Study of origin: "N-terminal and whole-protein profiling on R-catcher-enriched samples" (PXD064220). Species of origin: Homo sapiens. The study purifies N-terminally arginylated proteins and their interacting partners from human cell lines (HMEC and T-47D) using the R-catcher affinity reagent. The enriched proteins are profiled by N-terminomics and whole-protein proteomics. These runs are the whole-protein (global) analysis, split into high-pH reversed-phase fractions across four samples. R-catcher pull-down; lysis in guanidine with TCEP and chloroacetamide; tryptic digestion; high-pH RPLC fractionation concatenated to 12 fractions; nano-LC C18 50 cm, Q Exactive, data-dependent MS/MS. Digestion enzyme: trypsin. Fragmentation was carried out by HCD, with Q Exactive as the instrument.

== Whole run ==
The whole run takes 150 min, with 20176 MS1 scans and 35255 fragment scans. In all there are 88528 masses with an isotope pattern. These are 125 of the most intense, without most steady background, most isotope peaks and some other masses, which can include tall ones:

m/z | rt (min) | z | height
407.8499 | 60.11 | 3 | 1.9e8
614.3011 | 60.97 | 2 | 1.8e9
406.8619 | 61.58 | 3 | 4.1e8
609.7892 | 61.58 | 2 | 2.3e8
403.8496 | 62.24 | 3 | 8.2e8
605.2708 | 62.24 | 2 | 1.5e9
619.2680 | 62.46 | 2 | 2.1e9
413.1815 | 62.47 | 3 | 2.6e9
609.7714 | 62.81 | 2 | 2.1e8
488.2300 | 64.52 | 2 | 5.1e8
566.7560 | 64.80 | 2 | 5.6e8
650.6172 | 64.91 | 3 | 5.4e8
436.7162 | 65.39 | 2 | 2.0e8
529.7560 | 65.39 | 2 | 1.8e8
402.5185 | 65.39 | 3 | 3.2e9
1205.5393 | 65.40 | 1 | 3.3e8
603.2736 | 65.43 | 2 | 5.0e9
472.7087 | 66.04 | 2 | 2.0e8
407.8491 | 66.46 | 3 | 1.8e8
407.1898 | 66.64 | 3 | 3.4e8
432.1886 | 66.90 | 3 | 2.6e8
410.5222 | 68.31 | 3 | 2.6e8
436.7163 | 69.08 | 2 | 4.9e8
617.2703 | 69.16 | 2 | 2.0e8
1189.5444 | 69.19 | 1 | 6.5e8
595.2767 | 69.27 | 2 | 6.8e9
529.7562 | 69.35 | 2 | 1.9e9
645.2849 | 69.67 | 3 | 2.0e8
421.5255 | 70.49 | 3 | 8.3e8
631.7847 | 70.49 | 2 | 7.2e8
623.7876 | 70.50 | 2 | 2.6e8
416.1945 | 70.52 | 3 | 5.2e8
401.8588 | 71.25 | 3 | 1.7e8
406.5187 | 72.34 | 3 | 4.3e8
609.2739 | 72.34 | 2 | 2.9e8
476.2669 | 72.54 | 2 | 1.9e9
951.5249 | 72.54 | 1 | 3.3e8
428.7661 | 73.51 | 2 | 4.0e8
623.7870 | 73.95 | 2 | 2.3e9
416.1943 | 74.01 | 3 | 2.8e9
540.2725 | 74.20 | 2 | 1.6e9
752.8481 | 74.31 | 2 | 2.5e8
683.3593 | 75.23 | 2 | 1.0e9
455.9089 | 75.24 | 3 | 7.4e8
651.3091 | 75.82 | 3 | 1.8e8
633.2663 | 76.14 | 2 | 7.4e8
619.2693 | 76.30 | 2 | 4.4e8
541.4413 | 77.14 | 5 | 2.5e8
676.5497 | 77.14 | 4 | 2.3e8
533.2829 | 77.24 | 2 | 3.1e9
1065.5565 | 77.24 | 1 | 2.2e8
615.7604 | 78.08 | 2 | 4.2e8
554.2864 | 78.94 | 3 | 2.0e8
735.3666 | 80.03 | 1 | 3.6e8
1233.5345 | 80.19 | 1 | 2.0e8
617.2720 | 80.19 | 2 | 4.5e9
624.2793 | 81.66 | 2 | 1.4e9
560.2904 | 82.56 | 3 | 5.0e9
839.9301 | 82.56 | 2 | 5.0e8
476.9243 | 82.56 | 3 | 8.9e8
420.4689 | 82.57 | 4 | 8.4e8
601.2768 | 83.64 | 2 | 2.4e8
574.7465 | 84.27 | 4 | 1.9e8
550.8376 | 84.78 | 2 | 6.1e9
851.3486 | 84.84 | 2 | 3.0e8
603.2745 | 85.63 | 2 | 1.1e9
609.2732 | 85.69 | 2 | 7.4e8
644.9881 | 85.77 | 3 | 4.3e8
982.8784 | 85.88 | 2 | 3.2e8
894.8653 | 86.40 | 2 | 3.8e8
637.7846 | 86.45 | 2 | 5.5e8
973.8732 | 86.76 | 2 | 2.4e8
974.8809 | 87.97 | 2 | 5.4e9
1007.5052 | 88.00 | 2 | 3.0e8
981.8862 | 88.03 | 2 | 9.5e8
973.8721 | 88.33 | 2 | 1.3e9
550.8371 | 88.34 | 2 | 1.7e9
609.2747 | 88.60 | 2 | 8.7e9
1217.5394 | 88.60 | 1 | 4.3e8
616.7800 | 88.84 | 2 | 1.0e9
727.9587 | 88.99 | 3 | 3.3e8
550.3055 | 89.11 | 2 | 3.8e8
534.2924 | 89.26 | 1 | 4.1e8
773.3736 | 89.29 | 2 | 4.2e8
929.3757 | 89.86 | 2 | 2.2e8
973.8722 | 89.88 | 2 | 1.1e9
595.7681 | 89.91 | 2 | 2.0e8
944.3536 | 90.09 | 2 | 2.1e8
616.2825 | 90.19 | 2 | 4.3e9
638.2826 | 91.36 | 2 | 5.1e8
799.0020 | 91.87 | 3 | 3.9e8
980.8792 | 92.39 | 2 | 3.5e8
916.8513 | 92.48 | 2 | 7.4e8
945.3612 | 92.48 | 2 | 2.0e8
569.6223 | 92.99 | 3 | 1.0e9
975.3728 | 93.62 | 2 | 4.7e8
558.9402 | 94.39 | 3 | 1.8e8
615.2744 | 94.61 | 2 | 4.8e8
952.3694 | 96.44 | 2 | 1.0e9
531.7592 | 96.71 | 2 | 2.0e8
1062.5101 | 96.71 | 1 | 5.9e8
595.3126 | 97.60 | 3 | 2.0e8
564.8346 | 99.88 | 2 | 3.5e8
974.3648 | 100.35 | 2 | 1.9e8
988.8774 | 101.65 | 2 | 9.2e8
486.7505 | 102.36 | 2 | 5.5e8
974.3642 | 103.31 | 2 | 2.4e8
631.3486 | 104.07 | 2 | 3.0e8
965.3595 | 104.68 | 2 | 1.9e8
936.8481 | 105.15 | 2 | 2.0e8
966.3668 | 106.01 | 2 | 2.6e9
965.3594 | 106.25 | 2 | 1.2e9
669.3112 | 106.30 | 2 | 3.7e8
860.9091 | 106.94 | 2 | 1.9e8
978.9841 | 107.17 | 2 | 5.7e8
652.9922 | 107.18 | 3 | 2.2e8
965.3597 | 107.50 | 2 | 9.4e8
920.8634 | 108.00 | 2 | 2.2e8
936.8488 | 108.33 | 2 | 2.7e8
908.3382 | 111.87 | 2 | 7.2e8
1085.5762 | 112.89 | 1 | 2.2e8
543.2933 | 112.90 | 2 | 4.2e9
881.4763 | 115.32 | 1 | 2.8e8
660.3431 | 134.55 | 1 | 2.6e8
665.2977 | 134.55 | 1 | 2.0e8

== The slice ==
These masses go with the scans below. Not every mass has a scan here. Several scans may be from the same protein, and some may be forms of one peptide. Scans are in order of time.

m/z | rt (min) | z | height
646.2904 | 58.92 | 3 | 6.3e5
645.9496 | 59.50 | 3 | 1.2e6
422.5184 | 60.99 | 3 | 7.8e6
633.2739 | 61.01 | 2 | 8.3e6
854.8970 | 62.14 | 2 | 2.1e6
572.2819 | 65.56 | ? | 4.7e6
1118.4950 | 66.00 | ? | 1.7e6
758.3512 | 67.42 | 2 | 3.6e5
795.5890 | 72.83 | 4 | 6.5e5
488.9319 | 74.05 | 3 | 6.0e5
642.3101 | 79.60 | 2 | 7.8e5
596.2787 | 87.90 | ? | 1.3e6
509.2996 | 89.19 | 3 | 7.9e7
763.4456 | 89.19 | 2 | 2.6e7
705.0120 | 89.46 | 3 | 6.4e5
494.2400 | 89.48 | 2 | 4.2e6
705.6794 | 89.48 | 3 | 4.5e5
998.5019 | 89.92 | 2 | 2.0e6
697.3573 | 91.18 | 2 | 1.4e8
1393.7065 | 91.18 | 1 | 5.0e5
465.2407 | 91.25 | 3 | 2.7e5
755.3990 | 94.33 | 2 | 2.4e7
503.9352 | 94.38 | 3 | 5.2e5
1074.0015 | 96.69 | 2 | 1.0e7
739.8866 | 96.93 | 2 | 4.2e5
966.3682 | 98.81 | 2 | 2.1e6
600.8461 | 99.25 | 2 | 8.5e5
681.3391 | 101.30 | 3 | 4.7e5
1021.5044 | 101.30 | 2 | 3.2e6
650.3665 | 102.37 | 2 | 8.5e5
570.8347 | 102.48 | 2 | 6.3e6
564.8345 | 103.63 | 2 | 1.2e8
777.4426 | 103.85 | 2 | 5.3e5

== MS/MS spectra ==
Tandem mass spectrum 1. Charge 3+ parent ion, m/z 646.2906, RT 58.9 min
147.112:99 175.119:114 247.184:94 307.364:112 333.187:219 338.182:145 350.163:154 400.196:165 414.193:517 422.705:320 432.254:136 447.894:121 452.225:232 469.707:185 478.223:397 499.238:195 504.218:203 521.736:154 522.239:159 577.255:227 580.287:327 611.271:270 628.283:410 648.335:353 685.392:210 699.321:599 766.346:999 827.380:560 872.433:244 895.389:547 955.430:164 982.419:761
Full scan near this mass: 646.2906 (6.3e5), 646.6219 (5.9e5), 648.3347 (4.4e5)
Peaks accounted for: y1 +R at 175.119, y2 +Y at 338.182, y3 +N at 452.225, y4 +Q at 580.287, y6 +GE at 766.346, y7 +E at 895.389, y8 +S at 982.419, b4 at 499.238, b5 +E at 628.283, b6 +A at 699.321, b6 2+ at 350.163, b7 +Q at 827.380, b7 2+ at 414.193, b8 +Q at 955.430, b8 2+ at 478.223, b9 2+ +S at 521.736, b8-NH3 2+ at 469.707, b10-H2O 2+ at 577.255, b9 2+ iso1 at 522.239
Best match: [-17.0265]-QLHHEAQQSEGEQNYR
Estimated probability: 99%
Also possible: n/a

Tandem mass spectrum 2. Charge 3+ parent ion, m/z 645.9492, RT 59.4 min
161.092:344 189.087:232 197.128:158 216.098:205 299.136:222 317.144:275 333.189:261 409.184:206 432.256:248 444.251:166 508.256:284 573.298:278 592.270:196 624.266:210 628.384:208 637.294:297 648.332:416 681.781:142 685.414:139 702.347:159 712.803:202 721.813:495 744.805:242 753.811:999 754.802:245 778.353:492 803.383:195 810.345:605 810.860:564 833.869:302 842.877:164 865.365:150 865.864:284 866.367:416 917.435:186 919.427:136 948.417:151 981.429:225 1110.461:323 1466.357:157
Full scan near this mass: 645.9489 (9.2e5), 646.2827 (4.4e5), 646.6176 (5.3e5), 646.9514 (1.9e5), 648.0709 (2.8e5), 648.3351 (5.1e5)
Peaks accounted for: y3 +SM[+15.9949]R at 409.184, y4 +V at 508.256, y5 +E at 637.294, y8 +NTE at 981.429, y9 +E at 1110.461, y10 2+ +H at 624.266, y11 2+ +D at 681.781, y13 2+ +GS at 753.811, y14 2+ +L at 810.345, b2 +TS at 189.087, b3 +Q at 317.144, y5-CH4SO at 573.298, y7-CH4SO at 803.383, y8-CH4SO at 917.435, y10-CH4SO 2+ at 592.270, y13-CH4SO 2+ at 721.813, y13-H2O 2+ at 744.805, y14-CH4SO 2+ at 778.353, y15-H2O 2+ at 865.365, y15-NH3 2+ at 865.864, b3-H2O at 299.136, a2 at 161.092, internal-SQ at 216.098, y15-NH3 2+ iso1 at 866.367
Best match: TSQLGSDHENTEEVSM[+15.9949]R
Estimated probability: 99%
Also possible: n/a

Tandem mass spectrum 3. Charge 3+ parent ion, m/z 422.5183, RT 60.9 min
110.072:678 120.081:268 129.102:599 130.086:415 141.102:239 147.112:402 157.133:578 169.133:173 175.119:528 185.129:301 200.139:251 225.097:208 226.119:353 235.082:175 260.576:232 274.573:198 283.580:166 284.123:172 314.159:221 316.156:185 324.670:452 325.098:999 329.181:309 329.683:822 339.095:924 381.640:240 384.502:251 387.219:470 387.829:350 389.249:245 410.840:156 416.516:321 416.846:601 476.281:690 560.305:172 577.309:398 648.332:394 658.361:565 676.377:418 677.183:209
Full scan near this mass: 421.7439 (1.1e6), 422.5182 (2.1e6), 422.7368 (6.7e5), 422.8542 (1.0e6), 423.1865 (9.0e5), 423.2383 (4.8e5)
Peaks accounted for: y1 +R at 175.119, y3 +TL at 389.249, y4 +S at 476.281, y9 3+ at 384.502, b4 2+ at 274.573, b5 +E at 677.183, b5 2+ at 339.095, b2-NH3 at 235.082, p-H2O 3+ at 416.516, p-NH3 3+ at 416.846, imm. H at 110.072
Best match: NHEEEISTLR, carrying a calcium ion in place of two protons (+37.947 Da) at an undetermined site
Estimated probability: 90%
Also possible: n/a

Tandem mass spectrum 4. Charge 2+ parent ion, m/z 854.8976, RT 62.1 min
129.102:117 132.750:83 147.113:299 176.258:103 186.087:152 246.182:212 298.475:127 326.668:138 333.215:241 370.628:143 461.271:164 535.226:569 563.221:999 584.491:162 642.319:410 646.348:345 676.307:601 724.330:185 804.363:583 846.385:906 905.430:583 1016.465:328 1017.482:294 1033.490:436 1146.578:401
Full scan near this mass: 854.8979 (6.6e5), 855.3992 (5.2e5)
Peaks accounted for: y1 +K at 147.113, y2 +V at 246.182, y3 +S at 333.215, y4 +Q at 461.271, y6 +GQ at 646.348, y9 +GSD at 905.430, y10 +Q at 1033.490, y11 +L at 1146.578, y12 2+ +H at 642.319, b5 at 563.221, b6 +L at 676.307, b7 +Q at 804.363, y1-H2O at 129.102, y10-NH3 at 1016.465, a5 at 535.226, p-NH3 2+ at 846.385, internal-AN at 186.087
Best match: [-17.0265]-QEANHLQGSDGQQSVK
Estimated probability: 99%
Also possible: n/a

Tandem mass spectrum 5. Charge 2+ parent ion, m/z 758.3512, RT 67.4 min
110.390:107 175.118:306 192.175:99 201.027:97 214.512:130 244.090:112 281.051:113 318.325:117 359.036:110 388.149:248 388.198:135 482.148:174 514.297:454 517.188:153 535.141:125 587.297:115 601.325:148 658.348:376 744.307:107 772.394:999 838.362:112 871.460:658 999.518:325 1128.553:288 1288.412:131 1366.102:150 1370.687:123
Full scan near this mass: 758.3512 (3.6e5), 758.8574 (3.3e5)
Peaks accounted for: y1 +R at 175.118, y4 +PLE at 514.297, y5 +S at 601.325, y6 +G at 658.348, y7 +N at 772.394, y8 +V at 871.460, y9 +Q at 999.518, y10 +E at 1128.553, b4 at 388.149, b5 +E at 517.188, b7 +QV at 744.307, internal-NE at 244.090
Best match: GSNEEQVNGSPLER
Estimated probability: 90%
Also possible: n/a

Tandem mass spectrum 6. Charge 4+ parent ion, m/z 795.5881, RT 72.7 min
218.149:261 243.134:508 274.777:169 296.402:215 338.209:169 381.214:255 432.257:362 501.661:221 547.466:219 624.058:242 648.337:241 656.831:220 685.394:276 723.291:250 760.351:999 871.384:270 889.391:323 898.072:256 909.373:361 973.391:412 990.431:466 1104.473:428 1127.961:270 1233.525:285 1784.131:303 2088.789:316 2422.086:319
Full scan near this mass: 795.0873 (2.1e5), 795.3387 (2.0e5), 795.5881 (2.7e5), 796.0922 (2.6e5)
Peaks accounted for: y2 +AK at 218.149, y3 +Y at 381.214, y6 +SEY at 760.351, y7 +E at 889.391, y8 +T at 990.431, y9 +N at 1104.473, y10 +E at 1233.525, b2 +EL at 243.134, y7-H2O at 871.384, b3-H2O at 338.209
Best match: ELLEEM[+15.9949]HGEREEGC[+57.0215]TQENTESEYYAK as its M+2 isotope
Estimated probability: 85%
Also possible: n/a

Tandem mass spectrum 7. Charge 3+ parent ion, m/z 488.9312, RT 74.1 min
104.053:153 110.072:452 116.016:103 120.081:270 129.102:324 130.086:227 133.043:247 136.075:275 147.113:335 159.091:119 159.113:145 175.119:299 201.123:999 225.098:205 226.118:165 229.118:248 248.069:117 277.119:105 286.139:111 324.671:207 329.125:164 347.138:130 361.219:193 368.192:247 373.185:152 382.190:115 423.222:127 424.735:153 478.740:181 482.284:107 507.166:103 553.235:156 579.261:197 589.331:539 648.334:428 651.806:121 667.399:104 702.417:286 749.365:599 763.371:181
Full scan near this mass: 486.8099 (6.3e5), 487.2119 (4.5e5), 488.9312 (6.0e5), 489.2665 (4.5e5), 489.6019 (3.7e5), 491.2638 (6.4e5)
Peaks accounted for: y1 +R at 175.119, y3 +VS at 361.219, y5 +VE at 589.331, y6 +L at 702.417, b5 at 553.235, b5 2+ at 277.119, b7 +PL at 763.371, b7 2+ at 382.190, b7-H2O 2+ at 373.185, imm. H at 110.072
Best match: DGHKDPLLVEVSR
Estimated probability: 90%
Also possible: n/a

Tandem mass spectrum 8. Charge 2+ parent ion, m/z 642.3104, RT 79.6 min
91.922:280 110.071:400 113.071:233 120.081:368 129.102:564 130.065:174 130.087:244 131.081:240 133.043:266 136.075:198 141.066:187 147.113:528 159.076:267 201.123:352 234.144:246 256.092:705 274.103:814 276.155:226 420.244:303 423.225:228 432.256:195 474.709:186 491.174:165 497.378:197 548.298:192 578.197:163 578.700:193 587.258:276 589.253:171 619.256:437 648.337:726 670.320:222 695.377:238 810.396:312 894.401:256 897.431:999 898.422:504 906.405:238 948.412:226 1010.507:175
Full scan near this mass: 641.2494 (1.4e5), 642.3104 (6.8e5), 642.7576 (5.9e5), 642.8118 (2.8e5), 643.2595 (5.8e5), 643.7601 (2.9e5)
Peaks accounted for: y1 +K at 147.113, y2 +S at 234.144, y4 +SV at 420.244, y5 +Q at 548.298, y6 +F at 695.377, y7 +D at 810.396, y8 +S at 897.431, y9 +L at 1010.507, b2 +AS at 159.076, b3 +D at 274.103, y1-H2O at 129.102, y1-NH3 at 130.087, b2-H2O at 141.066, b3-H2O at 256.092, a2 at 131.081, internal-LS at 201.123, imm. F at 120.081
Best match: ASDLSDFQSVSK
Estimated probability: 99%
Also possible: n/a

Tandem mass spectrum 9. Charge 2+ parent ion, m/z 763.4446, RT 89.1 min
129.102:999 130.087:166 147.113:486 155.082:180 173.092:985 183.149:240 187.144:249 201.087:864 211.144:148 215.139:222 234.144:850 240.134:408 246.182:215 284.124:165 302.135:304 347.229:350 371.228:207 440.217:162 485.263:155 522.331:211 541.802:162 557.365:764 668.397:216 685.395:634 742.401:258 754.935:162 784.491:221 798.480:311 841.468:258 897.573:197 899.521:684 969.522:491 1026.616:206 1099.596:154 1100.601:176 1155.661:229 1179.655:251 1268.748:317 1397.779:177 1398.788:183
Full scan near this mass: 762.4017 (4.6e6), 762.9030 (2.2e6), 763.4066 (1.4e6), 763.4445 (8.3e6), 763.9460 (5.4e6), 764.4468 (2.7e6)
Peaks accounted for: y1 +K at 147.113, y2 +S at 234.144, y3 +I at 347.229, y5 +PI at 557.365, y7 +VQ at 784.491, y8 +I at 897.573, y9 +E at 1026.616, y10 +E at 1155.661, y11 +L at 1268.748, y12 +E at 1397.779, b3 +KEL at 371.228, b6 +EEI at 742.401, b7 +V at 841.468, b8 +Q at 969.522, b8 2+ at 485.263, b10 +PI at 1179.655, y1-H2O at 129.102, y1-NH3 at 130.087, y6-NH3 at 668.397, b2-H2O at 240.134, p-NH3 2+ at 754.935, internal-PI-CO at 183.149, internal-PI at 211.144, y12 iso1 at 1398.788
Best match: KELEEIVQPIISK
Estimated probability: 99%
Also possible: n/a

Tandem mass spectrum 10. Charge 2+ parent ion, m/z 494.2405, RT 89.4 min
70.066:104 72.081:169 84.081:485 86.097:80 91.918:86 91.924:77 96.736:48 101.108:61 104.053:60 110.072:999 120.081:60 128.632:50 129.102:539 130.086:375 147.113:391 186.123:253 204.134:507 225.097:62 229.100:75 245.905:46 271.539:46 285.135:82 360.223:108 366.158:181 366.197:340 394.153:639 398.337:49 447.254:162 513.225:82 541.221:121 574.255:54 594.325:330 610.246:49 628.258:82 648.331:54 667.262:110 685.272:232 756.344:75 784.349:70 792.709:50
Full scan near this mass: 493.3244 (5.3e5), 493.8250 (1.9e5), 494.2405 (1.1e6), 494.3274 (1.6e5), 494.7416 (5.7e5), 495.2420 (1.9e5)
Peaks accounted for: y1 +K at 147.113, y2 +G at 204.134, y4 +GV at 360.223, y5 +S at 447.254, y6 +F at 594.325, y7 2+ +H at 366.197, b3 +C[+39.9949]LH at 394.153, b4 +F at 541.221, b5 +S at 628.258, b6 +G at 685.272, b7 +V at 784.349, y1-H2O at 129.102, y1-NH3 at 130.086, y2-H2O at 186.123, b5-H2O at 610.246, b6-H2O at 667.262, a2 at 229.100, a3 at 366.158, a4 at 513.225, a7 at 756.344, internal-HF at 285.135, imm. V at 72.081, imm. K-NH3 at 84.081, imm. L/I at 86.097, imm. K at 101.108, imm. H at 110.072, imm. F at 120.081
Best match: C[+39.9949]LHFSGVGK
Estimated probability: 75%
Also possible: n/a

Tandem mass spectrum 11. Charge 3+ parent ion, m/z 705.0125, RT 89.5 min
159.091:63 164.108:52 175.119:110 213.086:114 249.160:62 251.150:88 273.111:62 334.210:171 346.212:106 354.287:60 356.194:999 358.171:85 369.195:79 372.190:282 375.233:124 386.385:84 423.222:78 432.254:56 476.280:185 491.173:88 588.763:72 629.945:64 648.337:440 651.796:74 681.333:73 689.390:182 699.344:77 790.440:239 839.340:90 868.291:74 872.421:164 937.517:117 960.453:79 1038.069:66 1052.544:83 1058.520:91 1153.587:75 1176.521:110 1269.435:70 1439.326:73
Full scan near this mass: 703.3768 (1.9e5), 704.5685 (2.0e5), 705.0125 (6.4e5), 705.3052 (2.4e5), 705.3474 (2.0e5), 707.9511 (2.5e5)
Peaks accounted for: y1 +R at 175.119, y3 +SL at 375.233, y4 +T at 476.280, y6 +NV at 689.390, y7 +T at 790.440, y8 +F at 937.517, y9 +D at 1052.544, y10 +T at 1153.587, b2 +HL at 251.150, b9 at 960.453, b11 +TD at 1176.521, b11 2+ at 588.763, p-NH3 3+ at 699.344
Best match: HLYTTTGGETDFTNVTSLR
Estimated probability: 99%
Also possible: n/a

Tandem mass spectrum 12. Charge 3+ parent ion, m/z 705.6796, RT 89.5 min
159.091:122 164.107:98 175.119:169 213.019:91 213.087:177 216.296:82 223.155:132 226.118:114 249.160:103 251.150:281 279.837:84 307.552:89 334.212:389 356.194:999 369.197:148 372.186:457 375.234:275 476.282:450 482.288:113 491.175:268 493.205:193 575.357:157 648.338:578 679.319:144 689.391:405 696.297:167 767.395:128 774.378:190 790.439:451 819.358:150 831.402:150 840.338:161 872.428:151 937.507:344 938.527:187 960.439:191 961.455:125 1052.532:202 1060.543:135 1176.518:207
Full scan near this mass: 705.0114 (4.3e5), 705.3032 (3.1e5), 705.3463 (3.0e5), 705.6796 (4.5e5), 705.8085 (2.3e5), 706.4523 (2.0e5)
Peaks accounted for: y1 +R at 175.119, y3 +SL at 375.234, y4 +T at 476.282, y5 +V at 575.357, y6 +N at 689.391, y7 +T at 790.439, y8 +F at 937.507, y9 +D at 1052.532, b2 +HL at 251.150, b7 at 774.378, b8 +G at 831.402, b9 +E at 960.439, b11 +TD at 1176.518, a2 at 223.155
Best match: HLYTTTGGETDFTNVTSLR as its M+2 isotope
Estimated probability: 99%
Also possible: n/a

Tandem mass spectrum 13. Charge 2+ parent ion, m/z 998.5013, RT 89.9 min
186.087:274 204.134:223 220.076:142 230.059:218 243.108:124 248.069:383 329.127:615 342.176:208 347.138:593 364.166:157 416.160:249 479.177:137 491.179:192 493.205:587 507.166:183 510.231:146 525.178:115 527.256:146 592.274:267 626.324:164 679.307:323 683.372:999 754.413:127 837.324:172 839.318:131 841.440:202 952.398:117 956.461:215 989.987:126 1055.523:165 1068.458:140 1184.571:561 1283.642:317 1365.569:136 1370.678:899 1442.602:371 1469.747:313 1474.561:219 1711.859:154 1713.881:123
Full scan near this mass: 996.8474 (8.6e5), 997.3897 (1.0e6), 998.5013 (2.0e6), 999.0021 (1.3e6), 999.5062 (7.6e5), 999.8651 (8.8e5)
Peaks accounted for: y7 at 683.372, y8 +A at 754.413, y9 +S at 841.440, y10 +D at 956.461, y11 +V at 1055.523, y12 +E at 1184.571, y13 +V at 1283.642, y14 +S at 1370.678, y15 +V at 1469.747, y18 +GGQ at 1711.859, b2 +GQ at 186.087, b4 +VG at 342.176, b6 +GQ at 527.256, b7 +V at 626.324, b6-NH3 at 510.231, p-NH3 2+ at 989.987, internal-GGQ at 243.108
Best match: GQVGGQVSVEVDSAPGTD[-18.0106]LAK
Estimated probability: 70%
Also possible: GQVGGQVSVEVDSAPGT[-18.0106]DLAK, probability 15%

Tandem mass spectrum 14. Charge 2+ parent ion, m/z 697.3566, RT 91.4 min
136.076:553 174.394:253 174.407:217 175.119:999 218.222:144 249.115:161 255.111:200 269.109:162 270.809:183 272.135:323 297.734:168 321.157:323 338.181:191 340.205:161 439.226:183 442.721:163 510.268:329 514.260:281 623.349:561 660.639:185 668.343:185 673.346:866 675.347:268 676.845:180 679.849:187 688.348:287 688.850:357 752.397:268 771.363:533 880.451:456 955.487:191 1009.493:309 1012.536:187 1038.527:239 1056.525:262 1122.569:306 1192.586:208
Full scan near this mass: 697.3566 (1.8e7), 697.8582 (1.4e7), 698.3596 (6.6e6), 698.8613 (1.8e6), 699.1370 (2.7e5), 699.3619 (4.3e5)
Peaks accounted for: y1 +R at 175.119, y2 +Y at 338.181, y3 +T at 439.226, y4 +A at 510.268, y5 +I at 623.349, y6 +E at 752.397, y7 +Q at 880.451, y8 +E at 1009.493, y9 +L at 1122.569, b2 +[+27.9949]-SR at 272.135, b4 +LE at 514.260, b6 +QE at 771.363, b7 2+ +I at 442.721, b8 +A at 955.487, b9 +T at 1056.525, y2-NH3 at 321.157, b2-NH3 at 255.111, b9-H2O at 1038.527, p-H2O 2+ at 688.348, p-NH3 2+ at 688.850, imm. Y at 136.076
Best match: [+27.9949]-SRLEQEIATYR
Estimated probability: 85%
Also possible: n/a

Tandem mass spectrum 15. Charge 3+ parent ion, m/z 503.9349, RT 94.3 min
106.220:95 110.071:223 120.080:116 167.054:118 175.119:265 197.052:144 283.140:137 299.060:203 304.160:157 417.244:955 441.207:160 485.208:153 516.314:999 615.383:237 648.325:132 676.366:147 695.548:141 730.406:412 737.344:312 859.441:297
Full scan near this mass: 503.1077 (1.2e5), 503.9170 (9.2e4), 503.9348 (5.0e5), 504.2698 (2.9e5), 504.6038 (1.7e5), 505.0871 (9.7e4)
Peaks accounted for: y1 +R at 175.119, y2 +E at 304.160, y3 +I at 417.244, y4 +V at 516.314, y5 +V at 615.383, y6 +D at 730.406, y7 +E at 859.441, y13 2+ at 676.366, b6 at 441.207, internal-PAGG at 283.140
Best match: ASPAGGPLEDVVIER
Estimated probability: 99%
Also possible: n/a

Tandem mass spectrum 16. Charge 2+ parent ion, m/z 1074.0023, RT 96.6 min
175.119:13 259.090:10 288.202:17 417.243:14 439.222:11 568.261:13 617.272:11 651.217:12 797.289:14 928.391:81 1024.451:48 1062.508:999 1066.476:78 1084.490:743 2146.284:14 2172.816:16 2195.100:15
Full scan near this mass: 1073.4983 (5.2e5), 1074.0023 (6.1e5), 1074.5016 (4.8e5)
Peaks accounted for: no assignments
Best match: no peptide assigned

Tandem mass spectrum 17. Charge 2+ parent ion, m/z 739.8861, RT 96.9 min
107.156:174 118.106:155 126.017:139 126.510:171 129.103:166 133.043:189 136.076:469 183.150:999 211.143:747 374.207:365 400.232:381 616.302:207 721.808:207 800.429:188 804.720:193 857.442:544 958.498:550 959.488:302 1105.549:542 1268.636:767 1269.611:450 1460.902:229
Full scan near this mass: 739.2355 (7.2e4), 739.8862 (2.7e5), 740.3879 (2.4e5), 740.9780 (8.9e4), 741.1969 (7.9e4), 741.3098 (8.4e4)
Peaks accounted for: y4 at 400.232, y6 +SE at 616.302, y8 +LA at 800.429, y9 +G at 857.442, y10 +T at 958.498, y11 +F at 1105.549, y12 +Y at 1268.636, b2 +PI at 211.143, b3 +Y at 374.207, a2 at 183.150, imm. Y at 136.076
Best match: PIYFTGLASEPGAR
Estimated probability: 99%
Also possible: n/a

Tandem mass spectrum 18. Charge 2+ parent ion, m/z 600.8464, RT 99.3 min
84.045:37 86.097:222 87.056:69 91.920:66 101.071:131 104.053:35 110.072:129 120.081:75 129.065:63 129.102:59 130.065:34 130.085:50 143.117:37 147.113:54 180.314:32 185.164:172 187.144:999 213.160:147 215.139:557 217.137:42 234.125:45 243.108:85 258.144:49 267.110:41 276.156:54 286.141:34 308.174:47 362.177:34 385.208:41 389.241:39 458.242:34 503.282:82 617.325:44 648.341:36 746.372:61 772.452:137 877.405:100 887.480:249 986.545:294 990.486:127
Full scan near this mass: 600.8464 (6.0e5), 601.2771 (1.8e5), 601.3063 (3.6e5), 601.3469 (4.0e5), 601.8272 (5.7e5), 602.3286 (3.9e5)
Peaks accounted for: y1 +K at 147.113, y2 +E at 276.156, y3 +I at 389.241, y4 +N at 503.282, y7 +GLV at 772.452, y8 +D at 887.480, y9 +V at 986.545, b2 +TL at 215.139, y1-H2O at 129.102, y1-NH3 at 130.085, y2-H2O at 258.144, a2 at 187.144, internal-LV-CO at 185.164, internal-LV at 213.160, internal-DGL at 286.141, internal-LVDG at 385.208, imm. E-H2O at 84.045, imm. L/I at 86.097, imm. N at 87.056
Best match: TLVDGLVNIEK
Estimated probability: 99%
Also possible: n/a

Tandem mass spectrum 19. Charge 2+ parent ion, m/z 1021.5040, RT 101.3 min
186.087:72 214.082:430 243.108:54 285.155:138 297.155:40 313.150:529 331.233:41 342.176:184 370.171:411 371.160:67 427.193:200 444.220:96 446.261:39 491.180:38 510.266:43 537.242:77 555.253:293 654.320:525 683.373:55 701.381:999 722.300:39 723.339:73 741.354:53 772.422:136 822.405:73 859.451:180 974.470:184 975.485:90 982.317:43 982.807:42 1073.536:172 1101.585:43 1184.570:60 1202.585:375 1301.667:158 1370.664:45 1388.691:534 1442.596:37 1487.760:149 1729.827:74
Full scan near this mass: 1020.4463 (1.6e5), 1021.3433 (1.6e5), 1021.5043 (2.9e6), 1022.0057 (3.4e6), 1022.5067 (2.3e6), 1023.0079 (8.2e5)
Peaks accounted for: y3 +LAK at 331.233, y4 +D at 446.261, y7 +PGT at 701.381, y8 +A at 772.422, y9 +S at 859.451, y10 +D at 974.470, y11 +V at 1073.536, y12 +E at 1202.585, y13 +V at 1301.667, y14 +S at 1388.691, y15 +V at 1487.760, b2 +[+27.9949]-GQ at 214.082, b3 +V at 313.150, b4 +G at 370.171, b5 +G at 427.193, b6 +Q at 555.253, b7 +V at 654.320, b8 +S at 741.354, y7-H2O at 683.373, y12-H2O at 1184.570, y14-H2O at 1370.664, b6-H2O at 537.242, b8-H2O at 723.339, b9-H2O at 822.405, a2 at 186.087, a3 at 285.155, a4 at 342.176, internal-GGQ at 243.108
Best match: [+27.9949]-GQVGGQVSVEVDSAPGTDLAK
Estimated probability: 90%
Also possible: n/a

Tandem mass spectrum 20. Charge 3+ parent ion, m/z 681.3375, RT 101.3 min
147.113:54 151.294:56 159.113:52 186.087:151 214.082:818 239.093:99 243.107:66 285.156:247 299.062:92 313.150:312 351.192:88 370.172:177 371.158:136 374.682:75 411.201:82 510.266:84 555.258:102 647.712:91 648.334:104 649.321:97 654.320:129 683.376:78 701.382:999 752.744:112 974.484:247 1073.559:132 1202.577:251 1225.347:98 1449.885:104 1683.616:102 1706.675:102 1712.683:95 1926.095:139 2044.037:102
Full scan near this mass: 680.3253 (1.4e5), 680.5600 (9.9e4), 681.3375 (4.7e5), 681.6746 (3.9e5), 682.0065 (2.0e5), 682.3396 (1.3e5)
Same neutral mass as scan 19, at another charge and at about the same time. The peaks in common include scan 19's b3, b4, b6, b7, y7, y10, y11 and y12.
Peaks accounted for: y1 +K at 147.113, y7 at 701.382, y7 2+ at 351.192, y10 +DSA at 974.484, y11 +V at 1073.559, y12 +E at 1202.577, b2 +[+27.9949]-GQ at 214.082, b3 +V at 313.150, b4 +G at 370.172, b6 +GQ at 555.258, b7 +V at 654.320, y7-H2O at 683.376, a2 at 186.087, a3 at 285.156, internal-GGQ at 243.107, internal-DSAP at 371.158
Best match: [+27.9949]-GQVGGQVSVEVDSAPGTDLAK
Estimated probability: 85%
Also possible: n/a

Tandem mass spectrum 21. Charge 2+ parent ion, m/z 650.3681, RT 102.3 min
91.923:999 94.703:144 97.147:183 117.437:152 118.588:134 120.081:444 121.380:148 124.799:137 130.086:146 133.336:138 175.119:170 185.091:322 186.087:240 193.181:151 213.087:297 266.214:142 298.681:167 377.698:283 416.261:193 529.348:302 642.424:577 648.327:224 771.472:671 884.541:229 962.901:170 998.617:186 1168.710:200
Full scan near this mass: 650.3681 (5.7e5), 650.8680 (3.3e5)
Peaks accounted for: y1 +R at 175.119, y3 +LQ at 416.261, y4 +L at 529.348, y5 +L at 642.424, y6 +E at 771.472, y7 +L at 884.541, y8 +N at 998.617, b2-H2O at 213.087
Best match: ETANLELLLQR
Estimated probability: 99%
Also possible: n/a

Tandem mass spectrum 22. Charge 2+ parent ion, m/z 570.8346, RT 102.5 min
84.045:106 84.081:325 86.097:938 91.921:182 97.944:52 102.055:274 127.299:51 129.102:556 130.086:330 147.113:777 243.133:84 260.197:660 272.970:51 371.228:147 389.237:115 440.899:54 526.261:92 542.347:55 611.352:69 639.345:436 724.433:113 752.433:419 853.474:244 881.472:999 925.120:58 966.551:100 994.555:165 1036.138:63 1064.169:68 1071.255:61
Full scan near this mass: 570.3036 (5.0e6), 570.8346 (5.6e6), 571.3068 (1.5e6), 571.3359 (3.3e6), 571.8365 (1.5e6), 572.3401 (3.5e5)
Peaks accounted for: y1 +K at 147.113, y2 +L at 260.197, y3 +E at 389.237, b6 at 639.345, b7 +L at 752.433, b8 +E at 881.472, b9 +L at 994.555, y1-H2O at 129.102, y1-NH3 at 130.086, y3-H2O at 371.228, a6 at 611.352, a7 at 724.433, a8 at 853.474, internal-LE at 243.133, imm. E-H2O at 84.045, imm. K-NH3 at 84.081, imm. L/I at 86.097, imm. E at 102.055
Best match: KAVPQS[+27.9949]LELK
Estimated probability: 30%
Also possible: n/a

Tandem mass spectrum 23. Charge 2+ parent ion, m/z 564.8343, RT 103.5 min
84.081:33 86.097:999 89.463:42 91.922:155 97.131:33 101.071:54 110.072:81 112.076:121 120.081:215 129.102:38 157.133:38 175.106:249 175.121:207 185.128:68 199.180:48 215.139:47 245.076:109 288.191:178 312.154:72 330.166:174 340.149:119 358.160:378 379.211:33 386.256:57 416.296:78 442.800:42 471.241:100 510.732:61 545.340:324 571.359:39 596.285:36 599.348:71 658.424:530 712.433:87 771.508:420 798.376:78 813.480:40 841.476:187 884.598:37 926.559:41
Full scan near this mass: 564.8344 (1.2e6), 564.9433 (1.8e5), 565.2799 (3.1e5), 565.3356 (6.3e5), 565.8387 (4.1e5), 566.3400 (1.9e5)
Peaks accounted for: y1 +R at 175.121, y4 +KEL at 545.340, y5 +L at 658.424, y6 +L at 771.508, y6 2+ at 386.256, y7 +I at 884.598, y7 2+ at 442.800, b2 +[+27.9949]-ES at 245.076, b3 +I at 358.160, b4 +L at 471.241, b6 +LK at 712.433, b7 +E at 841.476, b3-H2O at 340.149, a3 at 330.166, imm. K-NH3 at 84.081, imm. L/I at 86.097
Best match: [+27.9949]-ESILLKELR
Estimated probability: 60%
Also possible: [+27.9949]-EISLLKELR, probability 5%; EIS[+27.9949]LLKELR, probability 5%

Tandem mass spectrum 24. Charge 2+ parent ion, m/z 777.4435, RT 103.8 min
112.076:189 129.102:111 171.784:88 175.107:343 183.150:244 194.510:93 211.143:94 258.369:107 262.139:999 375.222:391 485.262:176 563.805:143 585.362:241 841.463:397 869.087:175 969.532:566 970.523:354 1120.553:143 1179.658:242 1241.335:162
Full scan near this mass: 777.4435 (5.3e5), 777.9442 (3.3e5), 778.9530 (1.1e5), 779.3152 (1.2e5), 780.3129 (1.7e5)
Peaks accounted for: y1 +K[+27.9949] at 175.107, y2 +S at 262.139, y3 +I at 375.222, y5 +PI at 585.362, b7 at 841.463, b8 +Q at 969.532, b8 2+ at 485.262, b10 +PI at 1179.658, internal-PI-CO at 183.150, internal-PI at 211.143
Best match: KELEEIVQPIISK[+27.9949]
Estimated probability: 35%
Also possible: n/a

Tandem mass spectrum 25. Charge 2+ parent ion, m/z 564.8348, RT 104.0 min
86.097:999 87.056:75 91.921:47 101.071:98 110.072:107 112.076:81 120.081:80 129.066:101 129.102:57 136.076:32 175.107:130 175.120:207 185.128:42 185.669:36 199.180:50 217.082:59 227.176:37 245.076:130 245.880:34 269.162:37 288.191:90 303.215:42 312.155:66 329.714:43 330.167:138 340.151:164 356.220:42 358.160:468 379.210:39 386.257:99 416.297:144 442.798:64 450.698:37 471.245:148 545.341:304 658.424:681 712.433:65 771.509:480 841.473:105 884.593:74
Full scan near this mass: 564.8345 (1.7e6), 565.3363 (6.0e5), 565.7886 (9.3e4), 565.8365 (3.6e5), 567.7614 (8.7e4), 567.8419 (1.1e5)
Peaks accounted for: y1 +R at 175.120, y4 +KEL at 545.341, y5 +L at 658.424, y5 2+ at 329.714, y6 +L at 771.509, y6 2+ at 386.257, y7 +I at 884.593, y7 2+ at 442.798, b2 +ES[+27.9949] at 245.076, b3 +I at 358.160, b4 +L at 471.245, b6 +LK at 712.433, b7 +E at 841.473, b3-H2O at 340.151, a2 at 217.082, a3 at 330.167, internal-IL-CO at 199.180, internal-IL at 227.176, imm. L/I at 86.097
Best match: ES[+27.9949]ILLKELR
Estimated probability: 70%
Also possible: n/a

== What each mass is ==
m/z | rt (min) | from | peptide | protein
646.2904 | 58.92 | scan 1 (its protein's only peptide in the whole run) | [-17.0265]-QLHHEAQQSEGEQNYR | PMS2 (rests on one peptide)
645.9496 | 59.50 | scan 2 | TSQLGSDHENTEEVSM[+15.9949]R | METTL15
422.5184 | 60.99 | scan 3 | NHEEEISTLR and a calcium ion in place of two protons (+37.947 Da), position not fixed by the fragments | KRT19 (or a close relative)
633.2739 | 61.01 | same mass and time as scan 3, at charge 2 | NHEEEISTLR with a calcium ion in place of two protons (+37.947 Da) (unlocalised) | KRT19 (or a close relative)
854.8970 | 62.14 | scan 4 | [-17.0265]-QEANHLQGSDGQQSVK | TRPS1
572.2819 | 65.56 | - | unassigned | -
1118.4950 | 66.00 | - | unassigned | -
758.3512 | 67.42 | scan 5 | GSNEEQVNGSPLER | TRPS1
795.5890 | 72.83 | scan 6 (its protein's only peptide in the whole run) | ELLEEM[+15.9949]HGEREEGC[+57.0215]TQENTESEYYAK as its M+2 isotope | TGFB3 (rests on one peptide)
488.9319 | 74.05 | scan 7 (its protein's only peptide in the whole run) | DGHKDPLLVEVSR | ZNF318 (rests on one peptide)
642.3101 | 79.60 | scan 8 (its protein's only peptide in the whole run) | ASDLSDFQSVSK | OSER1 (rests on one peptide)
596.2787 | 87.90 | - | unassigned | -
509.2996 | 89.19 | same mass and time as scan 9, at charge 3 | KELEEIVQPIISK | HSPA5
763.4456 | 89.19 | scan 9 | KELEEIVQPIISK | HSPA5
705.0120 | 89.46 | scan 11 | HLYTTTGGETDFTNVTSLR | SORT1
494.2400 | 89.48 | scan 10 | C[+39.9949]LHFSGVGK (uncertain) | RCC1L, if the peptide is right
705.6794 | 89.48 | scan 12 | HLYTTTGGETDFTNVTSLR as its M+2 isotope | SORT1
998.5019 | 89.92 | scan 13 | GQVGGQVSVEVDSAPGTD[-18.0106]LAK (site uncertain) | KRT19 (or a close relative)
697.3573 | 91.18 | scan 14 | [+27.9949]-SRLEQEIATYR | KRT19 (or a close relative)
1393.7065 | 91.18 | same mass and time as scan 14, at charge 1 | [+27.9949]-SRLEQEIATYR | KRT19 (or a close relative)
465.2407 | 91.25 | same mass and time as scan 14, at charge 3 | [+27.9949]-SRLEQEIATYR | KRT19 (or a close relative)
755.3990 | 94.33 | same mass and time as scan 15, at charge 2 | ASPAGGPLEDVVIER | FKBP10
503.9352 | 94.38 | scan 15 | ASPAGGPLEDVVIER | FKBP10
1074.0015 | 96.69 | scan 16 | unassigned | -
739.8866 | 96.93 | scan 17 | PIYFTGLASEPGAR | SORT1
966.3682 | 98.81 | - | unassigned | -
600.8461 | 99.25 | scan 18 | TLVDGLVNIEK | RAPGEFL1
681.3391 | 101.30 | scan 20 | [+27.9949]-GQVGGQVSVEVDSAPGTDLAK | KRT19 (or a close relative)
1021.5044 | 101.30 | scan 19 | [+27.9949]-GQVGGQVSVEVDSAPGTDLAK | KRT19 (or a close relative)
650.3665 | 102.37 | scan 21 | ETANLELLLQR | RAPGEFL1
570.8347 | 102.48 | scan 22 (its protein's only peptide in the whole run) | KAVPQS[+27.9949]LELK (only a guess) | FAM149B1, if the peptide is right (rests on one peptide)
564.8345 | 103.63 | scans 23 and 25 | ES[+27.9949]ILLKELR (uncertain) | -
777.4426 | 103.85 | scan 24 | KELEEIVQPIISK[+27.9949] (only a guess) | HSPA5, if the peptide is right

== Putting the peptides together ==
- Scans 3, 13, 14, 19 and 20: 3 peptides of Keratin, type I cytoskeletal 19 (KRT19, P08727). These scans cover residues 217-247 and 371-381 of its 400 residues.
- Scans 4 and 5: 2 peptides of Zinc finger transcription factor Trps1 (TRPS1, Q9UHF7). These scans cover residues 646-661 and 969-982 of its 1281 residues.
- Scans 11, 12 and 17: 2 peptides of Sortilin (SORT1, Q99523). These scans cover residues 393-411 and 566-579 of its 831 residues.
- Scans 18 and 21: 2 peptides of Rap guanine nucleotide exchange factor-like 1 (RAPGEFL1, Q9UHV5). These scans cover residues 461-471 and 592-602 of its 662 residues.